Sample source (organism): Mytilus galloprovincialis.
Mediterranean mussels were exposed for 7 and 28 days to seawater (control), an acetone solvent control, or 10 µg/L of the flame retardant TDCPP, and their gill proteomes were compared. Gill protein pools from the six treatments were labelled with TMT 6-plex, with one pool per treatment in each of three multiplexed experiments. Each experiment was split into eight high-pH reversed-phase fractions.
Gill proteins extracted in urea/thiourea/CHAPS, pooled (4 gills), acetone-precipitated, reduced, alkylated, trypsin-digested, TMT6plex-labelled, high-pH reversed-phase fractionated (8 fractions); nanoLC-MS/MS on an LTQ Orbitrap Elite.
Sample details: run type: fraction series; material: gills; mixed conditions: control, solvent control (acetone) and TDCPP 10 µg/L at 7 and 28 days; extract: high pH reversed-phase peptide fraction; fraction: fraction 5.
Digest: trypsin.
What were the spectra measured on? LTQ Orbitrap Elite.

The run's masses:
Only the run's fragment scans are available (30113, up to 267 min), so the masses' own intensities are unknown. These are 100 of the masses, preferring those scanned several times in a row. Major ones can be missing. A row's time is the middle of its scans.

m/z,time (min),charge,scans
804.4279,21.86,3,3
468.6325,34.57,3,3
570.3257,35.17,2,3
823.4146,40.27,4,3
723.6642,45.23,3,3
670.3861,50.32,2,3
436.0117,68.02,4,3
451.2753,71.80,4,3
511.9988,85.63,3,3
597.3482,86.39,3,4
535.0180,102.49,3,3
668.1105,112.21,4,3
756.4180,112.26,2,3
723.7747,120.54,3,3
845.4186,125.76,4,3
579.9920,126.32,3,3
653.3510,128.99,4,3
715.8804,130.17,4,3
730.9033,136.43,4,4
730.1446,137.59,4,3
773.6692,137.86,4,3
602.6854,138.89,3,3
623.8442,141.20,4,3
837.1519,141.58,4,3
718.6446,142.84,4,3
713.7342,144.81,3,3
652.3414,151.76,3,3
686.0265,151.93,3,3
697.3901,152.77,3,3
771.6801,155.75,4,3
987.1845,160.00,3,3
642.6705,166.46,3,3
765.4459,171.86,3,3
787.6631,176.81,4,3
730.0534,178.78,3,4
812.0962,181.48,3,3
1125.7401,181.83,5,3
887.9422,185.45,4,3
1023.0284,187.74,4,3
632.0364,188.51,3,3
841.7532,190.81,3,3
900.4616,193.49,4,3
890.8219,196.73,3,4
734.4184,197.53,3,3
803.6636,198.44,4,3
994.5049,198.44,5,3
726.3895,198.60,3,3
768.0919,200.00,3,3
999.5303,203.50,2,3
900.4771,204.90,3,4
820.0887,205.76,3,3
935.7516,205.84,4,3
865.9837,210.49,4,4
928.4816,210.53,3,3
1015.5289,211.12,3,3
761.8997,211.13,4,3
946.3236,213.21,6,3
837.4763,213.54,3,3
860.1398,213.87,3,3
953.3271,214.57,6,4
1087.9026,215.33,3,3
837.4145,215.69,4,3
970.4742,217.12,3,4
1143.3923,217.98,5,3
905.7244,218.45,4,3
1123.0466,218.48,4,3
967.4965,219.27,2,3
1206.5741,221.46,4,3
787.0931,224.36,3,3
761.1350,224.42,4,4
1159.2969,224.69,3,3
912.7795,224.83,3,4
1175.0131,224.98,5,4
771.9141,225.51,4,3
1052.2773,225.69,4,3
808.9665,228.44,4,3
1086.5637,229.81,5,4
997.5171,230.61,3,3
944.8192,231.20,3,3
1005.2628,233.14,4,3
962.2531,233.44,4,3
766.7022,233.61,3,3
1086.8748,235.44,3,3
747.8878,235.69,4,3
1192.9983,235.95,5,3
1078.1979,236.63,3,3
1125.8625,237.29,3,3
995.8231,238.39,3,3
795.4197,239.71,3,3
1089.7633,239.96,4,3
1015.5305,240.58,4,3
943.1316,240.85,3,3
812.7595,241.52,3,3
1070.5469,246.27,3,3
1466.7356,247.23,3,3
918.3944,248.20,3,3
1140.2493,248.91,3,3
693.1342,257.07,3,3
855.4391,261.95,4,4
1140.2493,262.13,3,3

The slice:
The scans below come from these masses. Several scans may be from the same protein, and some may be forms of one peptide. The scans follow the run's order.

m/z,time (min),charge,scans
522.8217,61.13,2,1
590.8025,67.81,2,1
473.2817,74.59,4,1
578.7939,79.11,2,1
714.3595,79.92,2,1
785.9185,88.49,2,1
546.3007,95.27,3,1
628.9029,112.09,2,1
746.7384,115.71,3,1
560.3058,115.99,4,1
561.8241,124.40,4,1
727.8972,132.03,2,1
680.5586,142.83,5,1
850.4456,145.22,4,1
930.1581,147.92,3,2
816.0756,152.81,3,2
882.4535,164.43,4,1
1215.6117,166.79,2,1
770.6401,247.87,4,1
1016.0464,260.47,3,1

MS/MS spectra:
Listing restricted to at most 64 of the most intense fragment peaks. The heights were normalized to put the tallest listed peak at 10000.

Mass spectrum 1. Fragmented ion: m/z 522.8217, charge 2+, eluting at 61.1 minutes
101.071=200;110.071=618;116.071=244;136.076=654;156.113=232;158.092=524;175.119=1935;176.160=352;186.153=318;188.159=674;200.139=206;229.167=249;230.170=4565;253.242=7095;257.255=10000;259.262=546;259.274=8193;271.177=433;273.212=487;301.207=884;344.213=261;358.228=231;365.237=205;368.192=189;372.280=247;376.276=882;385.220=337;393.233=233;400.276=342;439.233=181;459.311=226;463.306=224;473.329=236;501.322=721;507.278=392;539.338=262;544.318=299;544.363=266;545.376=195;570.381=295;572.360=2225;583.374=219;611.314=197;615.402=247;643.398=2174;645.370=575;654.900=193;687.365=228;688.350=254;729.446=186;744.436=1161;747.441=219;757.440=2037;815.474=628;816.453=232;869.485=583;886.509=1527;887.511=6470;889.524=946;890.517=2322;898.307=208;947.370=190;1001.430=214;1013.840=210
Possible sequences:
- (tmt)-AVTAANLR	99%
Source protein: DED domain-containing protein (MGAL_10B076022, A0A8B6HHA3)
Peak annotations:
158.092,y1-NH3
175.119,y1
230.170,cleaved tag
271.177,y2-NH3
273.212,a1
301.207,b1
372.280,a2
385.220,y3-NH3
400.276,b2
473.329,a3
501.322,b3
544.318,y5
544.363,a4
572.360,b4
615.402,a5
643.398,b5
645.370,y6
729.446,a6
744.436,y7
757.440,b6

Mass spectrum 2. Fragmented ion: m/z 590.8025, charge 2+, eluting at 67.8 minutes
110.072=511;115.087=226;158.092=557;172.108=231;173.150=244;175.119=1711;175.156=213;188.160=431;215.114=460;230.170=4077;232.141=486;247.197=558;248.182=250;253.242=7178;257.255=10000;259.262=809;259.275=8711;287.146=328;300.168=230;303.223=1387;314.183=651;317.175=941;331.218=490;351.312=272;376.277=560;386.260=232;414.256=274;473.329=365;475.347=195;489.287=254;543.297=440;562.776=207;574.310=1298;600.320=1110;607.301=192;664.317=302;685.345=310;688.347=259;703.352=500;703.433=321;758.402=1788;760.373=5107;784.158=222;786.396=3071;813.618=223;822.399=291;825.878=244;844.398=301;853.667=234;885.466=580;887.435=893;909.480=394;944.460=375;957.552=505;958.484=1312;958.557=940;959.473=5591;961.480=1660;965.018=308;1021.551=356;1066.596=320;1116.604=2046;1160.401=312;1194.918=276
Possible sequences:
- (tmt)-TM(ox)EGWVGR	90%
Source protein: Dyp-type peroxidase C-terminal domain-containing protein (MGAL_10B038734, A0A8B6GYJ9)
Peak annotations:
158.092,y1-NH3
175.119,y1
215.114,y2-NH3
230.170,cleaved tag
232.141,y2
303.223,a1
314.183,y3-NH3
331.218,b1
414.256,b2-CH4SO
543.297,b3-CH4SO
574.310,y5
600.320,b4-CH4SO
607.301,b3
664.317,b4
685.345,y6-H2O
703.352,y6
786.396,b5-CH4SO
885.466,b6-CH4SO

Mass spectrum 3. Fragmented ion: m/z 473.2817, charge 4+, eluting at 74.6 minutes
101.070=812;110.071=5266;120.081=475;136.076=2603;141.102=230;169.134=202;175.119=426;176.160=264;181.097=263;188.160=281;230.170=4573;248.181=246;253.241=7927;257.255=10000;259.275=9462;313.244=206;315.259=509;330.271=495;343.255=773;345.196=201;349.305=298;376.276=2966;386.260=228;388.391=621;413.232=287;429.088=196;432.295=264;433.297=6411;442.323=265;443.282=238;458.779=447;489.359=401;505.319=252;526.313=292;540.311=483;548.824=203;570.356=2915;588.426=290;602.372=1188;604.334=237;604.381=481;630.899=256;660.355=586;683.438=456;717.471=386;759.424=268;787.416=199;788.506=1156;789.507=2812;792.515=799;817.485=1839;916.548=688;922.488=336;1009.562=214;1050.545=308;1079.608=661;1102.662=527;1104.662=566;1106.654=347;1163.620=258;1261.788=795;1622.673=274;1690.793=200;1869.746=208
Possible sequences:
- (tmt)-K(tmt)DDVYQLHGK(tmt)	99%
Source protein: Caspase family p20 domain-containing protein (AM593_02901, A0A3L5TUY6)
Peak annotations:
101.070,Q immonium
110.071,H immonium
136.076,Y immonium
230.170,cleaved tag
376.276,y1
433.297,y2
458.779,b4^2
540.311,b5^2
570.356,y3
604.334,b6^2
683.438,y4
817.485,b3
916.548,b4
1079.608,b5

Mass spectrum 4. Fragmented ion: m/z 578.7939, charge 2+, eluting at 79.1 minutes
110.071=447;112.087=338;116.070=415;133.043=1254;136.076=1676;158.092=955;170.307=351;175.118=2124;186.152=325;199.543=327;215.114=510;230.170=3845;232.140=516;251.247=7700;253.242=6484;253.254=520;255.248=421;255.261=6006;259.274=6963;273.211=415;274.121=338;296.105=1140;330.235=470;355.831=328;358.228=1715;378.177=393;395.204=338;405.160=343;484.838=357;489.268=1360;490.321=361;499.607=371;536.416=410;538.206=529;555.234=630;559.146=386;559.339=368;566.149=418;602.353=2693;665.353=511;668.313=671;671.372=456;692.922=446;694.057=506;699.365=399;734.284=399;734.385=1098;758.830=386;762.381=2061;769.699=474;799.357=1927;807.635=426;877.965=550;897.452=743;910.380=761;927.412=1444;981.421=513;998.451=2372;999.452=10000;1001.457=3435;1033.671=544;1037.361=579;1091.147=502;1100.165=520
Possible sequences:
- (tmt)-QMLC(cam)YGR	99%
Source protein: Cadherin EGF LAG seven-pass G-type receptor 1 (MGAL_10B058960, A0A8B6F1B6)
Peak annotations:
112.087,R-NH3 immonium
133.043,C(cam) immonium
136.076,Y immonium
158.092,y1-NH3
175.118,y1
215.114,y2-NH3
230.170,cleaved tag
232.140,y2
330.235,a1
358.228,b1
378.177,y3-NH3
395.204,y3
405.160,int(MLC(cam))
489.268,b2
538.206,y4-NH3
555.234,y4
602.353,b3
668.313,y5
734.385,a4
762.381,b4
799.357,y6

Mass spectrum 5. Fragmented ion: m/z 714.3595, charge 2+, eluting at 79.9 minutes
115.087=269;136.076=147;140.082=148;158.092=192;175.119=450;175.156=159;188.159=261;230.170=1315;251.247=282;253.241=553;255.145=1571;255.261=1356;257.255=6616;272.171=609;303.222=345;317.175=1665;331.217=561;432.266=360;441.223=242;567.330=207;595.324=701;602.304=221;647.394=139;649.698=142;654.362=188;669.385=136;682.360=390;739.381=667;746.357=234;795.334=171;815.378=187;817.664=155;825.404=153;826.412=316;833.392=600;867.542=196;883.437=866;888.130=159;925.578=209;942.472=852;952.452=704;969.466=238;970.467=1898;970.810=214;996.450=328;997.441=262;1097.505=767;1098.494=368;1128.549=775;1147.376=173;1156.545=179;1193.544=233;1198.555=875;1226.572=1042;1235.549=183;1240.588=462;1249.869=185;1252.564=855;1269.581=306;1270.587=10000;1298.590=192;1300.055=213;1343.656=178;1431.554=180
Possible sequences:
- (tmt)-TTYSGSGSWPR	99%
Source protein: Apextrin-like protein (apelP, G0YL87)
Peak annotations:
136.076,Y immonium
158.092,y1-NH3
175.119,y1
230.170,cleaved tag
255.145,y2-NH3
272.171,y2
303.222,a1
331.217,b1
432.266,b2
441.223,y3-NH3
567.330,a3
595.324,b3
602.304,y5
654.362,a4
682.360,b4
739.381,b5
746.357,y7
815.378,y8-H2O
826.412,b6
833.392,y8
883.437,b7
942.472,a8
952.452,b8-H2O
970.467,b8
996.450,y9
1097.505,y10
1128.549,a9
1156.545,b9

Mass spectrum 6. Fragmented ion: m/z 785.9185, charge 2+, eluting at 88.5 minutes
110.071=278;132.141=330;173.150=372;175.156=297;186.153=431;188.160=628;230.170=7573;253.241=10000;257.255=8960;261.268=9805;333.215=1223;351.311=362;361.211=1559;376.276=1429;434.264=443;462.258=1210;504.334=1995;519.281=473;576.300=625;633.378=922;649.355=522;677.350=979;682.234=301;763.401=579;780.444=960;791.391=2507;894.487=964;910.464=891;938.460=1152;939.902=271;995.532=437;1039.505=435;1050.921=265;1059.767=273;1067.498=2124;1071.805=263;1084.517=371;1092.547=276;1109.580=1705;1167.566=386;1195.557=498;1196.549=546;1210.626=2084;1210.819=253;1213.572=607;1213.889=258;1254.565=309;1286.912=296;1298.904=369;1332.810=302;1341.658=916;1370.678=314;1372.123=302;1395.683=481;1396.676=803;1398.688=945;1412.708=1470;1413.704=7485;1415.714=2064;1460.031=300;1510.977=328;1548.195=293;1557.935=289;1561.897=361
Possible sequences:
- (tmt)-MTGGTNFEQK(tmt)	99%
Source protein: Dyp-type peroxidase C-terminal domain-containing protein (MGAL_10B038734, A0A8B6GYJ9)
Peak annotations:
230.170,cleaved tag
333.215,a1
361.211,b1
376.276,y1
434.264,a2
462.258,b2
504.334,y2
519.281,b3
576.300,b4
633.378,y3
649.355,a5
677.350,b5
763.401,a6
780.444,y4
791.391,b6
894.487,y5
910.464,a7
938.460,b7
995.532,y6
1039.505,a8
1067.498,b8
1092.547,y8-NH3
1109.580,y8
1167.566,a9
1195.557,b9
1196.549,b9+i
1210.626,y9

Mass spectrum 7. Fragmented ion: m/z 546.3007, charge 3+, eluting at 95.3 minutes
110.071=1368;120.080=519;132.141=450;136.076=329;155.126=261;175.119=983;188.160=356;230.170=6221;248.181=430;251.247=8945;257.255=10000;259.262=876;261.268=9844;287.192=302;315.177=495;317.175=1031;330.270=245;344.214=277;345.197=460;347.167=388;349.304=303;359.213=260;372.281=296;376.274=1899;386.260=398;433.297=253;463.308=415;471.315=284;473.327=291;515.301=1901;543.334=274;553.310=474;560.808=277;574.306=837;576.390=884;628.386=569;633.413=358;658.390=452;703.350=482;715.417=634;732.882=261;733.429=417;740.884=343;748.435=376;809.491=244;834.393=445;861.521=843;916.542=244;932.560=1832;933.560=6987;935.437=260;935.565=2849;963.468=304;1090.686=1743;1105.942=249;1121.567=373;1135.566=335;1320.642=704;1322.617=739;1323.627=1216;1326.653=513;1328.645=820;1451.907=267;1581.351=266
Compared with scan 2, the neutral mass is about 456.29 Da heavier. Recurring here: that scan's y1, y5 and y6.
Possible sequences:
- (tmt)-DK(tmt)TMEGWVGR	90%
Source protein: Dyp-type peroxidase C-terminal domain-containing protein (MGAL_10B038734, A0A8B6GYJ9)
Peak annotations:
175.119,y1
230.170,cleaved tag
345.197,b1
560.808,b6^2
574.306,y5
703.350,y6
834.393,y7
916.542,b4-H2O
935.437,y8

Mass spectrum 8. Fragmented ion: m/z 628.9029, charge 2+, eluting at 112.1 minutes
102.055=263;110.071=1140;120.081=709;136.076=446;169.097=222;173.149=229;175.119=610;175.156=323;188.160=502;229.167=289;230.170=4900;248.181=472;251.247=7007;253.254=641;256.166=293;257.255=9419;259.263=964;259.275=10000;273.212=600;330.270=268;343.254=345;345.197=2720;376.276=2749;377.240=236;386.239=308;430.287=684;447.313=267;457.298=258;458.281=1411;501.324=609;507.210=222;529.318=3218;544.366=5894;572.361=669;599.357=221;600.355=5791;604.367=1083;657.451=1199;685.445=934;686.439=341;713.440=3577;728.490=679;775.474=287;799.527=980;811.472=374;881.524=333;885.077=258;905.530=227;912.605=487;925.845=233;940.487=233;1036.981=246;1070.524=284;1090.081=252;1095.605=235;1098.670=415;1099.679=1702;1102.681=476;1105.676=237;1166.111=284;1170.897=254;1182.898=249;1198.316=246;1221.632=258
Possible sequences:
- (tmt)-DLAALPAK(tmt)	99%
Source protein: AB hydrolase-1 domain-containing protein (MGAL_10B091871, A0A8B6HJC0)
Peak annotations:
230.170,cleaved tag
256.166,int(LAA)
345.197,b1
376.276,y1
430.287,a2
447.313,y2
458.281,b2
501.324,a3
529.318,b3
544.366,y3
572.361,a4
600.355,b4
657.451,y4
685.445,a5
713.440,b5
728.490,y5
799.527,y6
881.524,b7
912.605,y7

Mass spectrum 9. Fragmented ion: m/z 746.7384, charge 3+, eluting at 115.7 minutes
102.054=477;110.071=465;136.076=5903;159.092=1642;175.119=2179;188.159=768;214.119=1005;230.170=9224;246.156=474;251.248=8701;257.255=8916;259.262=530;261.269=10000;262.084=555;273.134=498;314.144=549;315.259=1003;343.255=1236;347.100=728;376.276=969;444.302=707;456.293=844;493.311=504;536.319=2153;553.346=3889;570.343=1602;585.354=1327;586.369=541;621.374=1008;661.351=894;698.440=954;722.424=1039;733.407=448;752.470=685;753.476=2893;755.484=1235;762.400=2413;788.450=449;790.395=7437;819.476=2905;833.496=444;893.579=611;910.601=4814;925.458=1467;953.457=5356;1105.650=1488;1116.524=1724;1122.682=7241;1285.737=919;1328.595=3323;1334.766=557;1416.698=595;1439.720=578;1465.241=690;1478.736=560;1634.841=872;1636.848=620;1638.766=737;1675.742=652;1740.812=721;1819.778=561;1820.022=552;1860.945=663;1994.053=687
Possible sequences:
- (tmt)-LTC(cam)GEYYPDK(tmt)PPIAR	99%
Source protein: Ubiquitin-conjugating enzyme E2 variant (MGAL_10B016282, A0A8B6BF35)
Peak annotations:
102.054,E immonium
136.076,Y immonium
175.119,y1
230.170,cleaved tag
246.156,y2
262.084,int(TC(cam))
315.259,a1
343.255,b1
347.100,int(C(cam)GE)
444.302,b2
456.293,y4
536.319,y5-NH3
553.346,y5
570.343,int(PDK(tmt))
661.351,b4
733.407,int(YPDK(tmt))
762.400,a5
790.395,b5
893.579,y6-NH3
910.601,y6
925.458,a6
953.457,b6
1105.650,y8-NH3
1116.524,b7
1122.682,y8
1285.737,y9
1328.595,b9

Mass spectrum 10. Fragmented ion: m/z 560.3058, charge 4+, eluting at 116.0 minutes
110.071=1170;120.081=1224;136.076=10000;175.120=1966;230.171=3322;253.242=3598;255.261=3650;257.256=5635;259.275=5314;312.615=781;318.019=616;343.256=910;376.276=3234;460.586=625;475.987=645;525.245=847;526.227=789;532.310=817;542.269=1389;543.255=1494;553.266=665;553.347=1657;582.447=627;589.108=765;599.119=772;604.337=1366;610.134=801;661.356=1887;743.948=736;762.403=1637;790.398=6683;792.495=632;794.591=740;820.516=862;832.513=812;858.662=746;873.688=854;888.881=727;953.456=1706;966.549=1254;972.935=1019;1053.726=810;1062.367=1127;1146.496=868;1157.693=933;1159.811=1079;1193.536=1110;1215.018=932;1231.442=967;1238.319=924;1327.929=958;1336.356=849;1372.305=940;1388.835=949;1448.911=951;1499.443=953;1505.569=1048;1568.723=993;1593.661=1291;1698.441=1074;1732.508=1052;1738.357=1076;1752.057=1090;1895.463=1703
The same neutral mass as scan 9, in a different charge state and at about the same time. The peaks in common include that scan's b1, b4, b5, b6, y1 and y5.
Possible sequences:
- (tmt)-LTC(cam)GEYYPDK(tmt)PPIAR	99%
Source protein: Ubiquitin-conjugating enzyme E2 variant (MGAL_10B016282, A0A8B6BF35)
Peak annotations:
136.076,Y immonium
175.120,y1
230.171,cleaved tag
343.256,b1
553.347,y5
604.337,b3
661.356,b4
762.403,a5
790.398,b5
953.456,b6

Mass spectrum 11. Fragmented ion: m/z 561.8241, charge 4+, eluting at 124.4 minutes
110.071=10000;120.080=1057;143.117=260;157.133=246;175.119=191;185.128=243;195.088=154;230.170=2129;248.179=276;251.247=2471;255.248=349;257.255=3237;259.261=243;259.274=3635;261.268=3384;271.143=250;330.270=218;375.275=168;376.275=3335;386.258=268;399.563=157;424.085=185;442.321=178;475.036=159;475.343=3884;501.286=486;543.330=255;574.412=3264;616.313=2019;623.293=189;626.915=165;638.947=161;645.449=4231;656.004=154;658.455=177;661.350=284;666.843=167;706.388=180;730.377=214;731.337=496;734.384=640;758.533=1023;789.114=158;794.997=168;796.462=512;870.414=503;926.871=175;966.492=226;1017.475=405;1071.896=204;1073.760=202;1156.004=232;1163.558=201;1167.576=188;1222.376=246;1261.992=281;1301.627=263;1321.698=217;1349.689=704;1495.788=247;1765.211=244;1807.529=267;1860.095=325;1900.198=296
Possible sequences:
- (tmt)-GVDDDRFITTHLAVVK(tmt)	99%
Source protein: DED domain-containing protein (MGAL_10B076022, A0A8B6HHA3)
Peak annotations:
110.071,H immonium
120.080,F immonium
157.133,int(LA-CO)
185.128,int(LA)
230.170,cleaved tag
376.275,y1
386.258,b2
475.343,y2
501.286,b3
574.412,y3
616.313,b4
645.449,y4
731.337,b5
758.533,y5
870.414,b6-NH3
1017.475,b7-NH3
1321.698,a10
1349.689,b10

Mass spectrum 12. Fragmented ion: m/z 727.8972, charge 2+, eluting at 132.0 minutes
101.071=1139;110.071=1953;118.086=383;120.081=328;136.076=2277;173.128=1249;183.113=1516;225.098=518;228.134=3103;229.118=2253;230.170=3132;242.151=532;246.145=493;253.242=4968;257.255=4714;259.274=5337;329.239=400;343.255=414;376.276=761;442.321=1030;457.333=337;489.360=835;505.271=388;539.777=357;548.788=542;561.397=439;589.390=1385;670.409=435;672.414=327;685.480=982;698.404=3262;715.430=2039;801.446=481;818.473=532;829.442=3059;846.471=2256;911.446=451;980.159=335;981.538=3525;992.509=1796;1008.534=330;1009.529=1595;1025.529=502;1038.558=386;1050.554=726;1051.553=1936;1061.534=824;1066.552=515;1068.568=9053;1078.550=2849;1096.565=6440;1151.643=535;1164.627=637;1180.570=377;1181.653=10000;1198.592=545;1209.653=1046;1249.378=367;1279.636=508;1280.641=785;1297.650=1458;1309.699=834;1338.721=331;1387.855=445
Possible sequences:
- (tmt)-LRSEMYSLQV	99%
Source protein: Cadherin EGF LAG seven-pass G-type receptor 1 (MGAL_10B058960, A0A8B6F1B6)
Peak annotations:
101.071,Q immonium
118.086,y1
136.076,Y immonium
228.134,y2-H2O
229.118,y2-NH3
230.170,cleaved tag
246.145,y2
343.255,b1
505.271,b6^2
539.777,b7-H2O^2
548.788,b7^2
698.404,b4-NH3
715.430,b4
818.473,a5
829.442,b5-NH3
846.471,b5
981.538,a6
992.509,b6-NH3
1009.529,b6
1068.568,a7
1078.550,b7-H2O
1096.565,b7
1181.653,a8
1209.653,b8

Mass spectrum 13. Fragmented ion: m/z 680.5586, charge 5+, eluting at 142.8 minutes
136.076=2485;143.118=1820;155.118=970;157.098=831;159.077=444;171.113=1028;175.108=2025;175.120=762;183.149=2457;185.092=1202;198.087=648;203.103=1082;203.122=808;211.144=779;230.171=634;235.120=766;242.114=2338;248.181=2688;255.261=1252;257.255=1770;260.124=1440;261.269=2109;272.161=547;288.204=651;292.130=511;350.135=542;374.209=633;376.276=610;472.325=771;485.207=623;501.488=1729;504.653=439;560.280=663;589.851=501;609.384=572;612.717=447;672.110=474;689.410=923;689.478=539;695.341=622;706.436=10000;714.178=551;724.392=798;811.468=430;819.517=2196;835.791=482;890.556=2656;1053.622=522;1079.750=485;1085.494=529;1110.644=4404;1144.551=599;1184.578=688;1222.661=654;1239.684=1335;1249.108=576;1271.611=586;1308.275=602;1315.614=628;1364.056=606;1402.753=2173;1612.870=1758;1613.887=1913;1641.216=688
Possible sequences:
- (tmt)-TTGIVMDSGDGVSHTVPIYEGYALPHAILR	90%
Source protein: a variant or close relative of Actin (MGAL_10B092169A, A0A8B6GYR0)
Peak annotations:
136.076,Y immonium
143.118,int(GI-CO)
157.098,int(GV)
159.077,int(TG)
171.113,int(GI)
175.120,y1
183.149,int(PI-CO)
211.144,int(PI)
230.171,cleaved tag
235.120,int(PH)
272.161,int(TGI)
288.204,y2
292.130,int(GYA)
350.135,int(YEG)
374.209,int(PIY)
472.325,y4
609.384,y5
689.410,y6-NH3
706.436,y6
819.517,y7
890.556,y8
1053.622,y9
1110.644,y10
1222.661,y11-NH3
1239.684,y11
1402.753,y12

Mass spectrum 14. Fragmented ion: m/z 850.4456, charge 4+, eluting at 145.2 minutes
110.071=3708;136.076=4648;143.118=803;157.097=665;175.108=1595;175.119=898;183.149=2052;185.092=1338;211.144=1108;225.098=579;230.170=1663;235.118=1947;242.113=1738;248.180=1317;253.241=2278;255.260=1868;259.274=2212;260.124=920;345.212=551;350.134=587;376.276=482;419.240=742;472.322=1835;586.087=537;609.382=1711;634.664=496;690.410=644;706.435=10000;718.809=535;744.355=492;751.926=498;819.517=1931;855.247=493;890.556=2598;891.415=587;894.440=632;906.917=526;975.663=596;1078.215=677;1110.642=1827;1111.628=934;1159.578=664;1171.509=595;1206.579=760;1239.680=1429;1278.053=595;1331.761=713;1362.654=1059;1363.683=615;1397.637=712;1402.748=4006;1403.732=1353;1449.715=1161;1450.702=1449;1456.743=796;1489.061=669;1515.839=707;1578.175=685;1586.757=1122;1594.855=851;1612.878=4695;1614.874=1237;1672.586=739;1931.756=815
Same neutral mass as scan 13, in a different charge state, but 2 min later. The peaks in common include scan 13's y4, y5, y6, y7, y8, y10, y11 and y12.
Possible sequences:
- (tmt)-TTGIVMDSGDGVSHTVPIYEGYALPHAILR	99%
Source protein: a variant or close relative of Actin (MGAL_10B092169A, A0A8B6GYR0)
Peak annotations:
110.071,H immonium
136.076,Y immonium
157.097,int(GV)
175.119,y1
183.149,int(PI-CO)
211.144,int(PI)
225.098,int(SH)
230.170,cleaved tag
235.118,int(PH)
345.212,y6-NH3^2
350.134,int(YEG)
419.240,int(ALPH)
472.322,y4
609.382,y5
706.435,y6
819.517,y7
890.556,y8
1110.642,y10
1206.579,b10
1239.680,y11
1402.748,y12
1449.715,b13
1515.839,y13
1586.757,b14
1594.855,y14-H2O
1612.878,y14

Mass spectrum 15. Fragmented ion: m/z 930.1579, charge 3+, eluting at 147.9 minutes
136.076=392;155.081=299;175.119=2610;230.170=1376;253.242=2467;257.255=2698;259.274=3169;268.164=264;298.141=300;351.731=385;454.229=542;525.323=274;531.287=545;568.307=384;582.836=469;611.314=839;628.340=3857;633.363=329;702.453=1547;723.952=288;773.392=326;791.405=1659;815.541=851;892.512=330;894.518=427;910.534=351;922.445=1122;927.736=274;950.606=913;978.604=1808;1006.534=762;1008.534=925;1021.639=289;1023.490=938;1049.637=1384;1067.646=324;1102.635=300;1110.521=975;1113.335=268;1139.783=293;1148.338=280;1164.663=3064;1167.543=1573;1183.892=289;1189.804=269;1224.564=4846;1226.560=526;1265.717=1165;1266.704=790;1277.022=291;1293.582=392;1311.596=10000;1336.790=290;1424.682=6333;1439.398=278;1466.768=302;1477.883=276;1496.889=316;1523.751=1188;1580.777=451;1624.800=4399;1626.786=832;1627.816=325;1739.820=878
Possible sequences:
- (tmt)-K(tmt)DLYAN(deam)TVLSGGSTMYPGIADR	99%
Source protein: Actin (MGAL_10B092169A, A0A8B6GYR0)
Peak annotations:
136.076,Y immonium
155.081,int(PG)
175.119,y1
230.170,cleaved tag
268.164,int(PGI)
351.731,b2^2
454.229,int(PGIAD)
525.323,b5^2
531.287,y5
582.836,b6^2
611.314,y6-NH3
628.340,y6
633.363,b7^2
702.453,b2
773.392,y7-H2O
791.405,y7
815.541,b3
922.445,y8
950.606,a4
978.604,b4
1021.639,a5
1023.490,y9
1049.637,b5
1110.521,y10
1164.663,b6
1167.543,y11
1224.564,y12
1265.717,b7
1293.582,y13-H2O
1311.596,y13
1424.682,y14
1523.751,y15
1624.800,y16
1739.820,y17

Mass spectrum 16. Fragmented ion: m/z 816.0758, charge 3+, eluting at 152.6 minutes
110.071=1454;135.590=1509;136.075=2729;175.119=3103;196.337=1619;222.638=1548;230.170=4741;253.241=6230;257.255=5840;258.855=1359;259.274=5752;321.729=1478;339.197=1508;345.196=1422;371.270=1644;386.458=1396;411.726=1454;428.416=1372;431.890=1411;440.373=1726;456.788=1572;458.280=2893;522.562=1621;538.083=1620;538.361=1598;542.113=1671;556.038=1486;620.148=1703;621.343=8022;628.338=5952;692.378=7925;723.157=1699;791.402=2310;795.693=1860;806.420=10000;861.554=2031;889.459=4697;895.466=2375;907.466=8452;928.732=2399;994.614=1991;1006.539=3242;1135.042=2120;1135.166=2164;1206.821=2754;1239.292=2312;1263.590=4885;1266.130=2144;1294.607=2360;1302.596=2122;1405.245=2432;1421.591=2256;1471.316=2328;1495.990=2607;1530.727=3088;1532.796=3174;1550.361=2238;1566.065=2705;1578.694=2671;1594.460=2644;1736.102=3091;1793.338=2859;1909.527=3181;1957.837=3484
Relative to scan 15, the neutral mass is about 342.25 Da lighter. Shared peaks include that scan's y1, y6 and y7.
Possible sequences:
- (tmt)-DLYANTVLSGGSTM(ox)YPGIADR	99%
Source protein: Actin (MGAL_10B092169A, A0A8B6GYR0)
Peak annotations:
136.075,Y immonium
175.119,y1
230.170,cleaved tag
345.196,b1
458.280,b2
621.343,b3
628.338,y6
692.378,b4
791.402,y7
806.420,b5
889.459,b6-H2O
907.466,b6
1006.539,b7
1263.590,y13-CH4SO

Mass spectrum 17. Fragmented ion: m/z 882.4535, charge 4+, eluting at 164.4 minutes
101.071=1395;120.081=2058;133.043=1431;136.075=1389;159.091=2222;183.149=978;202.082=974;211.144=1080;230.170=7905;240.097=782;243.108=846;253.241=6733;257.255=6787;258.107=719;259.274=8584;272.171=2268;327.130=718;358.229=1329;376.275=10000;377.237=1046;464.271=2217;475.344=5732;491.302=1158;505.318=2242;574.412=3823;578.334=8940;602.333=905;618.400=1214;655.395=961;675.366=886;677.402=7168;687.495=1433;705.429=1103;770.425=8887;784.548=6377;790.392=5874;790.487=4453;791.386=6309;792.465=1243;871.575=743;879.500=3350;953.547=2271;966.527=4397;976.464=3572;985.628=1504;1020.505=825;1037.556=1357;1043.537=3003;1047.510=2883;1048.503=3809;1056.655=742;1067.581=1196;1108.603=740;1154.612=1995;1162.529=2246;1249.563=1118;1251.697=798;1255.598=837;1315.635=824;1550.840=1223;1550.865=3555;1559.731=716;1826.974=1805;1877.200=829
Possible sequences:
- (tmt)-EK(tmt)LC(cam)YVALDFEQEM(ox)STAASSSSLEK(tmt)	99%
Source protein: Actin (MGAL_10B092169A, A0A8B6GYR0)
Peak annotations:
101.071,Q immonium
120.081,F immonium
133.043,C(cam) immonium
136.075,Y immonium
230.170,cleaved tag
376.275,y1
505.318,y2
618.400,y3
705.429,y4
792.465,y5
879.500,y6
966.527,y7
1037.556,y8
1108.603,y9
1315.635,b19-H2O^2
1550.865,b9
1826.974,b11

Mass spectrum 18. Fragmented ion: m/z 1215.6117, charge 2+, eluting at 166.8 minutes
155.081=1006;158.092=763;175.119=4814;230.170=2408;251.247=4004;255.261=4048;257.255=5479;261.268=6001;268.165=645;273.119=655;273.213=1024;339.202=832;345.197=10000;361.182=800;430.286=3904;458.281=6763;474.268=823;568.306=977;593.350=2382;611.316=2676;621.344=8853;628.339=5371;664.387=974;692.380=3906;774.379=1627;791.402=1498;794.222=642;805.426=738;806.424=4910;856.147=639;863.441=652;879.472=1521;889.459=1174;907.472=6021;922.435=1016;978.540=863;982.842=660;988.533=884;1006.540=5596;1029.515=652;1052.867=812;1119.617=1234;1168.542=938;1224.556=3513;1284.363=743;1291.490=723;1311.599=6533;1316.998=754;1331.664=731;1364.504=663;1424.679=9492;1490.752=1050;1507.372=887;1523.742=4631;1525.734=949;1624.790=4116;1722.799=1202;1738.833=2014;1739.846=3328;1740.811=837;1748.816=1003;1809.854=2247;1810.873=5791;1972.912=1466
Against scan 16, this peptide measures about 16.00 Da lighter. Recurring here: scan 16's b3, b4, b5, b6, b7, y1, y6 and y7.
Possible sequences:
- (tmt)-DLYANTVLSGGSTMYPGIADR	99%
Source protein: Actin (MGAL_10B092169A, A0A8B6GYR0)
Peak annotations:
155.081,int(PG)
158.092,y1-NH3
175.119,y1
230.170,cleaved tag
268.165,int(PGI)
273.119,y2-NH3
339.202,int(PGIA)
345.197,b1
361.182,y3
430.286,a2
458.281,b2
474.268,y4
593.350,a3
611.316,y6-NH3
621.344,b3
628.339,y6
664.387,a4
692.380,b4
774.379,y7-NH3
791.402,y7
806.424,b5
879.472,a6
889.459,b6-H2O
907.472,b6
922.435,y8
978.540,a7
988.533,b7-H2O
1006.540,b7
1119.617,b8
1224.556,y12
1311.599,y13
1424.679,y14
1490.752,b13-H2O
1523.742,y15
1624.790,y16
1738.833,y17
1739.846,y17+i
1809.854,y18
1972.912,y19

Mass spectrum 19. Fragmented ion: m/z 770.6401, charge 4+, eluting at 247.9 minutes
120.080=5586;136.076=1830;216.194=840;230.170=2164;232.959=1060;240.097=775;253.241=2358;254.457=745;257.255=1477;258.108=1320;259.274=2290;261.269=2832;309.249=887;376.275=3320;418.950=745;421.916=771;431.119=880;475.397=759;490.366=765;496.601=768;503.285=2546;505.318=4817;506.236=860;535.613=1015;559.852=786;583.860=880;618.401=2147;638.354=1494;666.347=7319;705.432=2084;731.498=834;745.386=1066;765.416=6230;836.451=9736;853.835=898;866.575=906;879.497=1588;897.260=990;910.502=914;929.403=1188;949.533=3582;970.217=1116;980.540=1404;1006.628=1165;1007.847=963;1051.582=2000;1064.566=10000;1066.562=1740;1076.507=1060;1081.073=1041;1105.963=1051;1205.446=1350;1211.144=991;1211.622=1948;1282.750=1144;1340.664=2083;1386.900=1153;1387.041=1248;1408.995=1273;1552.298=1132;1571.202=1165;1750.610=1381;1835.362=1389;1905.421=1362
Possible sequences:
- (tmt)-LC(cam)YVALDFEQEMQTAATSSSLEK(tmt)	99%
Source protein: a variant or close relative of Actin (MGAL_10B092169A, A0A8B6GYR0)
Peak annotations:
120.080,F immonium
136.076,Y immonium
230.170,cleaved tag
240.097,int(EQ-H2O)
258.108,int(EQ)
376.275,y1
503.285,b2
505.318,y2
618.401,y3
638.354,a3
666.347,b3
705.432,y4
765.416,b4
836.451,b5
879.497,y6
949.533,b6
980.540,y7
1051.582,y8
1064.566,b7
1211.622,b8
1340.664,b9

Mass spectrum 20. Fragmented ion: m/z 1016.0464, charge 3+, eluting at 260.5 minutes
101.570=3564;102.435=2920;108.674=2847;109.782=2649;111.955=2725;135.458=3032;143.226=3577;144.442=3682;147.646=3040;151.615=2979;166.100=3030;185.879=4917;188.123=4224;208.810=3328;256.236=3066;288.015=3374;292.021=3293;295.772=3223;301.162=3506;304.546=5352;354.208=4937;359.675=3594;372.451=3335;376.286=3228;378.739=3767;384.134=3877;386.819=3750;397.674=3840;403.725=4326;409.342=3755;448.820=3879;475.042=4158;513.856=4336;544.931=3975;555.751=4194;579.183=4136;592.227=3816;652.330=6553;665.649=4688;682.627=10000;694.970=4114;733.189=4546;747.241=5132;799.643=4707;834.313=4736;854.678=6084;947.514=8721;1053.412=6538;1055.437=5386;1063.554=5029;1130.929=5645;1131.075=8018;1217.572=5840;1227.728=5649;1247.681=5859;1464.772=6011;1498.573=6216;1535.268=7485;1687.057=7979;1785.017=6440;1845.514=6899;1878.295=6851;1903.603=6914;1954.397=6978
Possible sequences: not identified

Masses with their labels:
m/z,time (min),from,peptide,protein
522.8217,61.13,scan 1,(tmt)-AVTAANLR,DED domain-containing protein (A0A8B6HHA3)
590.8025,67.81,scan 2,(tmt)-TM(ox)EGWVGR,Dyp-type peroxidase C-terminal domain-containing protein (A0A8B6GYJ9)
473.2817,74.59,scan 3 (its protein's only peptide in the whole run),(tmt)-K(tmt)DDVYQLHGK(tmt),Caspase family p20 domain-containing protein (A0A3L5TUY6) (rests on one peptide)
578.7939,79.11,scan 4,(tmt)-QMLC(cam)YGR,Cadherin EGF LAG seven-pass G-type receptor 1 (A0A8B6F1B6)
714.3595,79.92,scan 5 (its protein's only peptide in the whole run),(tmt)-TTYSGSGSWPR,apelP (rests on one peptide)
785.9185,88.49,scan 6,(tmt)-MTGGTNFEQK(tmt),Dyp-type peroxidase C-terminal domain-containing protein (A0A8B6GYJ9)
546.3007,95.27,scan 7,(tmt)-DK(tmt)TMEGWVGR,Dyp-type peroxidase C-terminal domain-containing protein (A0A8B6GYJ9)
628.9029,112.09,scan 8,(tmt)-DLAALPAK(tmt),AB hydrolase-1 domain-containing protein (A0A8B6HJC0)
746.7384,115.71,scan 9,(tmt)-LTC(cam)GEYYPDK(tmt)PPIAR,Ubiquitin-conjugating enzyme E2 variant (A0A8B6BF35)
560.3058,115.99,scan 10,(tmt)-LTC(cam)GEYYPDK(tmt)PPIAR,Ubiquitin-conjugating enzyme E2 variant (A0A8B6BF35)
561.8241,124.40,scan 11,(tmt)-GVDDDRFITTHLAVVK(tmt),DED domain-containing protein (A0A8B6HHA3)
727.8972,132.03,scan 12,(tmt)-LRSEMYSLQV,Cadherin EGF LAG seven-pass G-type receptor 1 (A0A8B6F1B6)
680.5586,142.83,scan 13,(tmt)-TTGIVMDSGDGVSHTVPIYEGYALPHAILR,a variant or close relative of Actin (A0A8B6GYR0)
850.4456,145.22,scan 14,(tmt)-TTGIVMDSGDGVSHTVPIYEGYALPHAILR,a variant or close relative of Actin (A0A8B6GYR0)
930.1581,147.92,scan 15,(tmt)-K(tmt)DLYAN(deam)TVLSGGSTMYPGIADR,Actin (A0A8B6GYR0)
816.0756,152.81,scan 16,(tmt)-DLYANTVLSGGSTM(ox)YPGIADR,Actin (A0A8B6GYR0)
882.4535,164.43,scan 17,(tmt)-EK(tmt)LC(cam)YVALDFEQEM(ox)STAASSSSLEK(tmt),Actin (A0A8B6GYR0)
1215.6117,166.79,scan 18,(tmt)-DLYANTVLSGGSTMYPGIADR,Actin (A0A8B6GYR0)
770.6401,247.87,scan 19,(tmt)-LC(cam)YVALDFEQEMQTAATSSSLEK(tmt),a variant or close relative of Actin (A0A8B6GYR0)
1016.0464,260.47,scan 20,unknown,-

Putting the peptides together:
- Scans 1 and 11: 2 peptides of DED domain-containing protein (MGAL_10B076022, A0A8B6HHA3). These scans cover residues 507-522 and 905-912 of its 1011 residues.
- Scans 2, 6 and 7: 3 peptides of Dyp-type peroxidase C-terminal domain-containing protein (MGAL_10B038734, A0A8B6GYJ9). These scans cover residues 269-278 and 298-307 of its 385 residues.
- Scans 4 and 12: 2 peptides of Cadherin EGF LAG seven-pass G-type receptor 1 (MGAL_10B058960, A0A8B6F1B6). These scans cover residues 3129-3135 and 3184-3193 of its 3193 residues.
- Scans 13, 14, 15, 16, 17, 18 and 19: 5 peptides of Actin (MGAL_10B092169A, A0A8B6GYR0) or of its close relatives.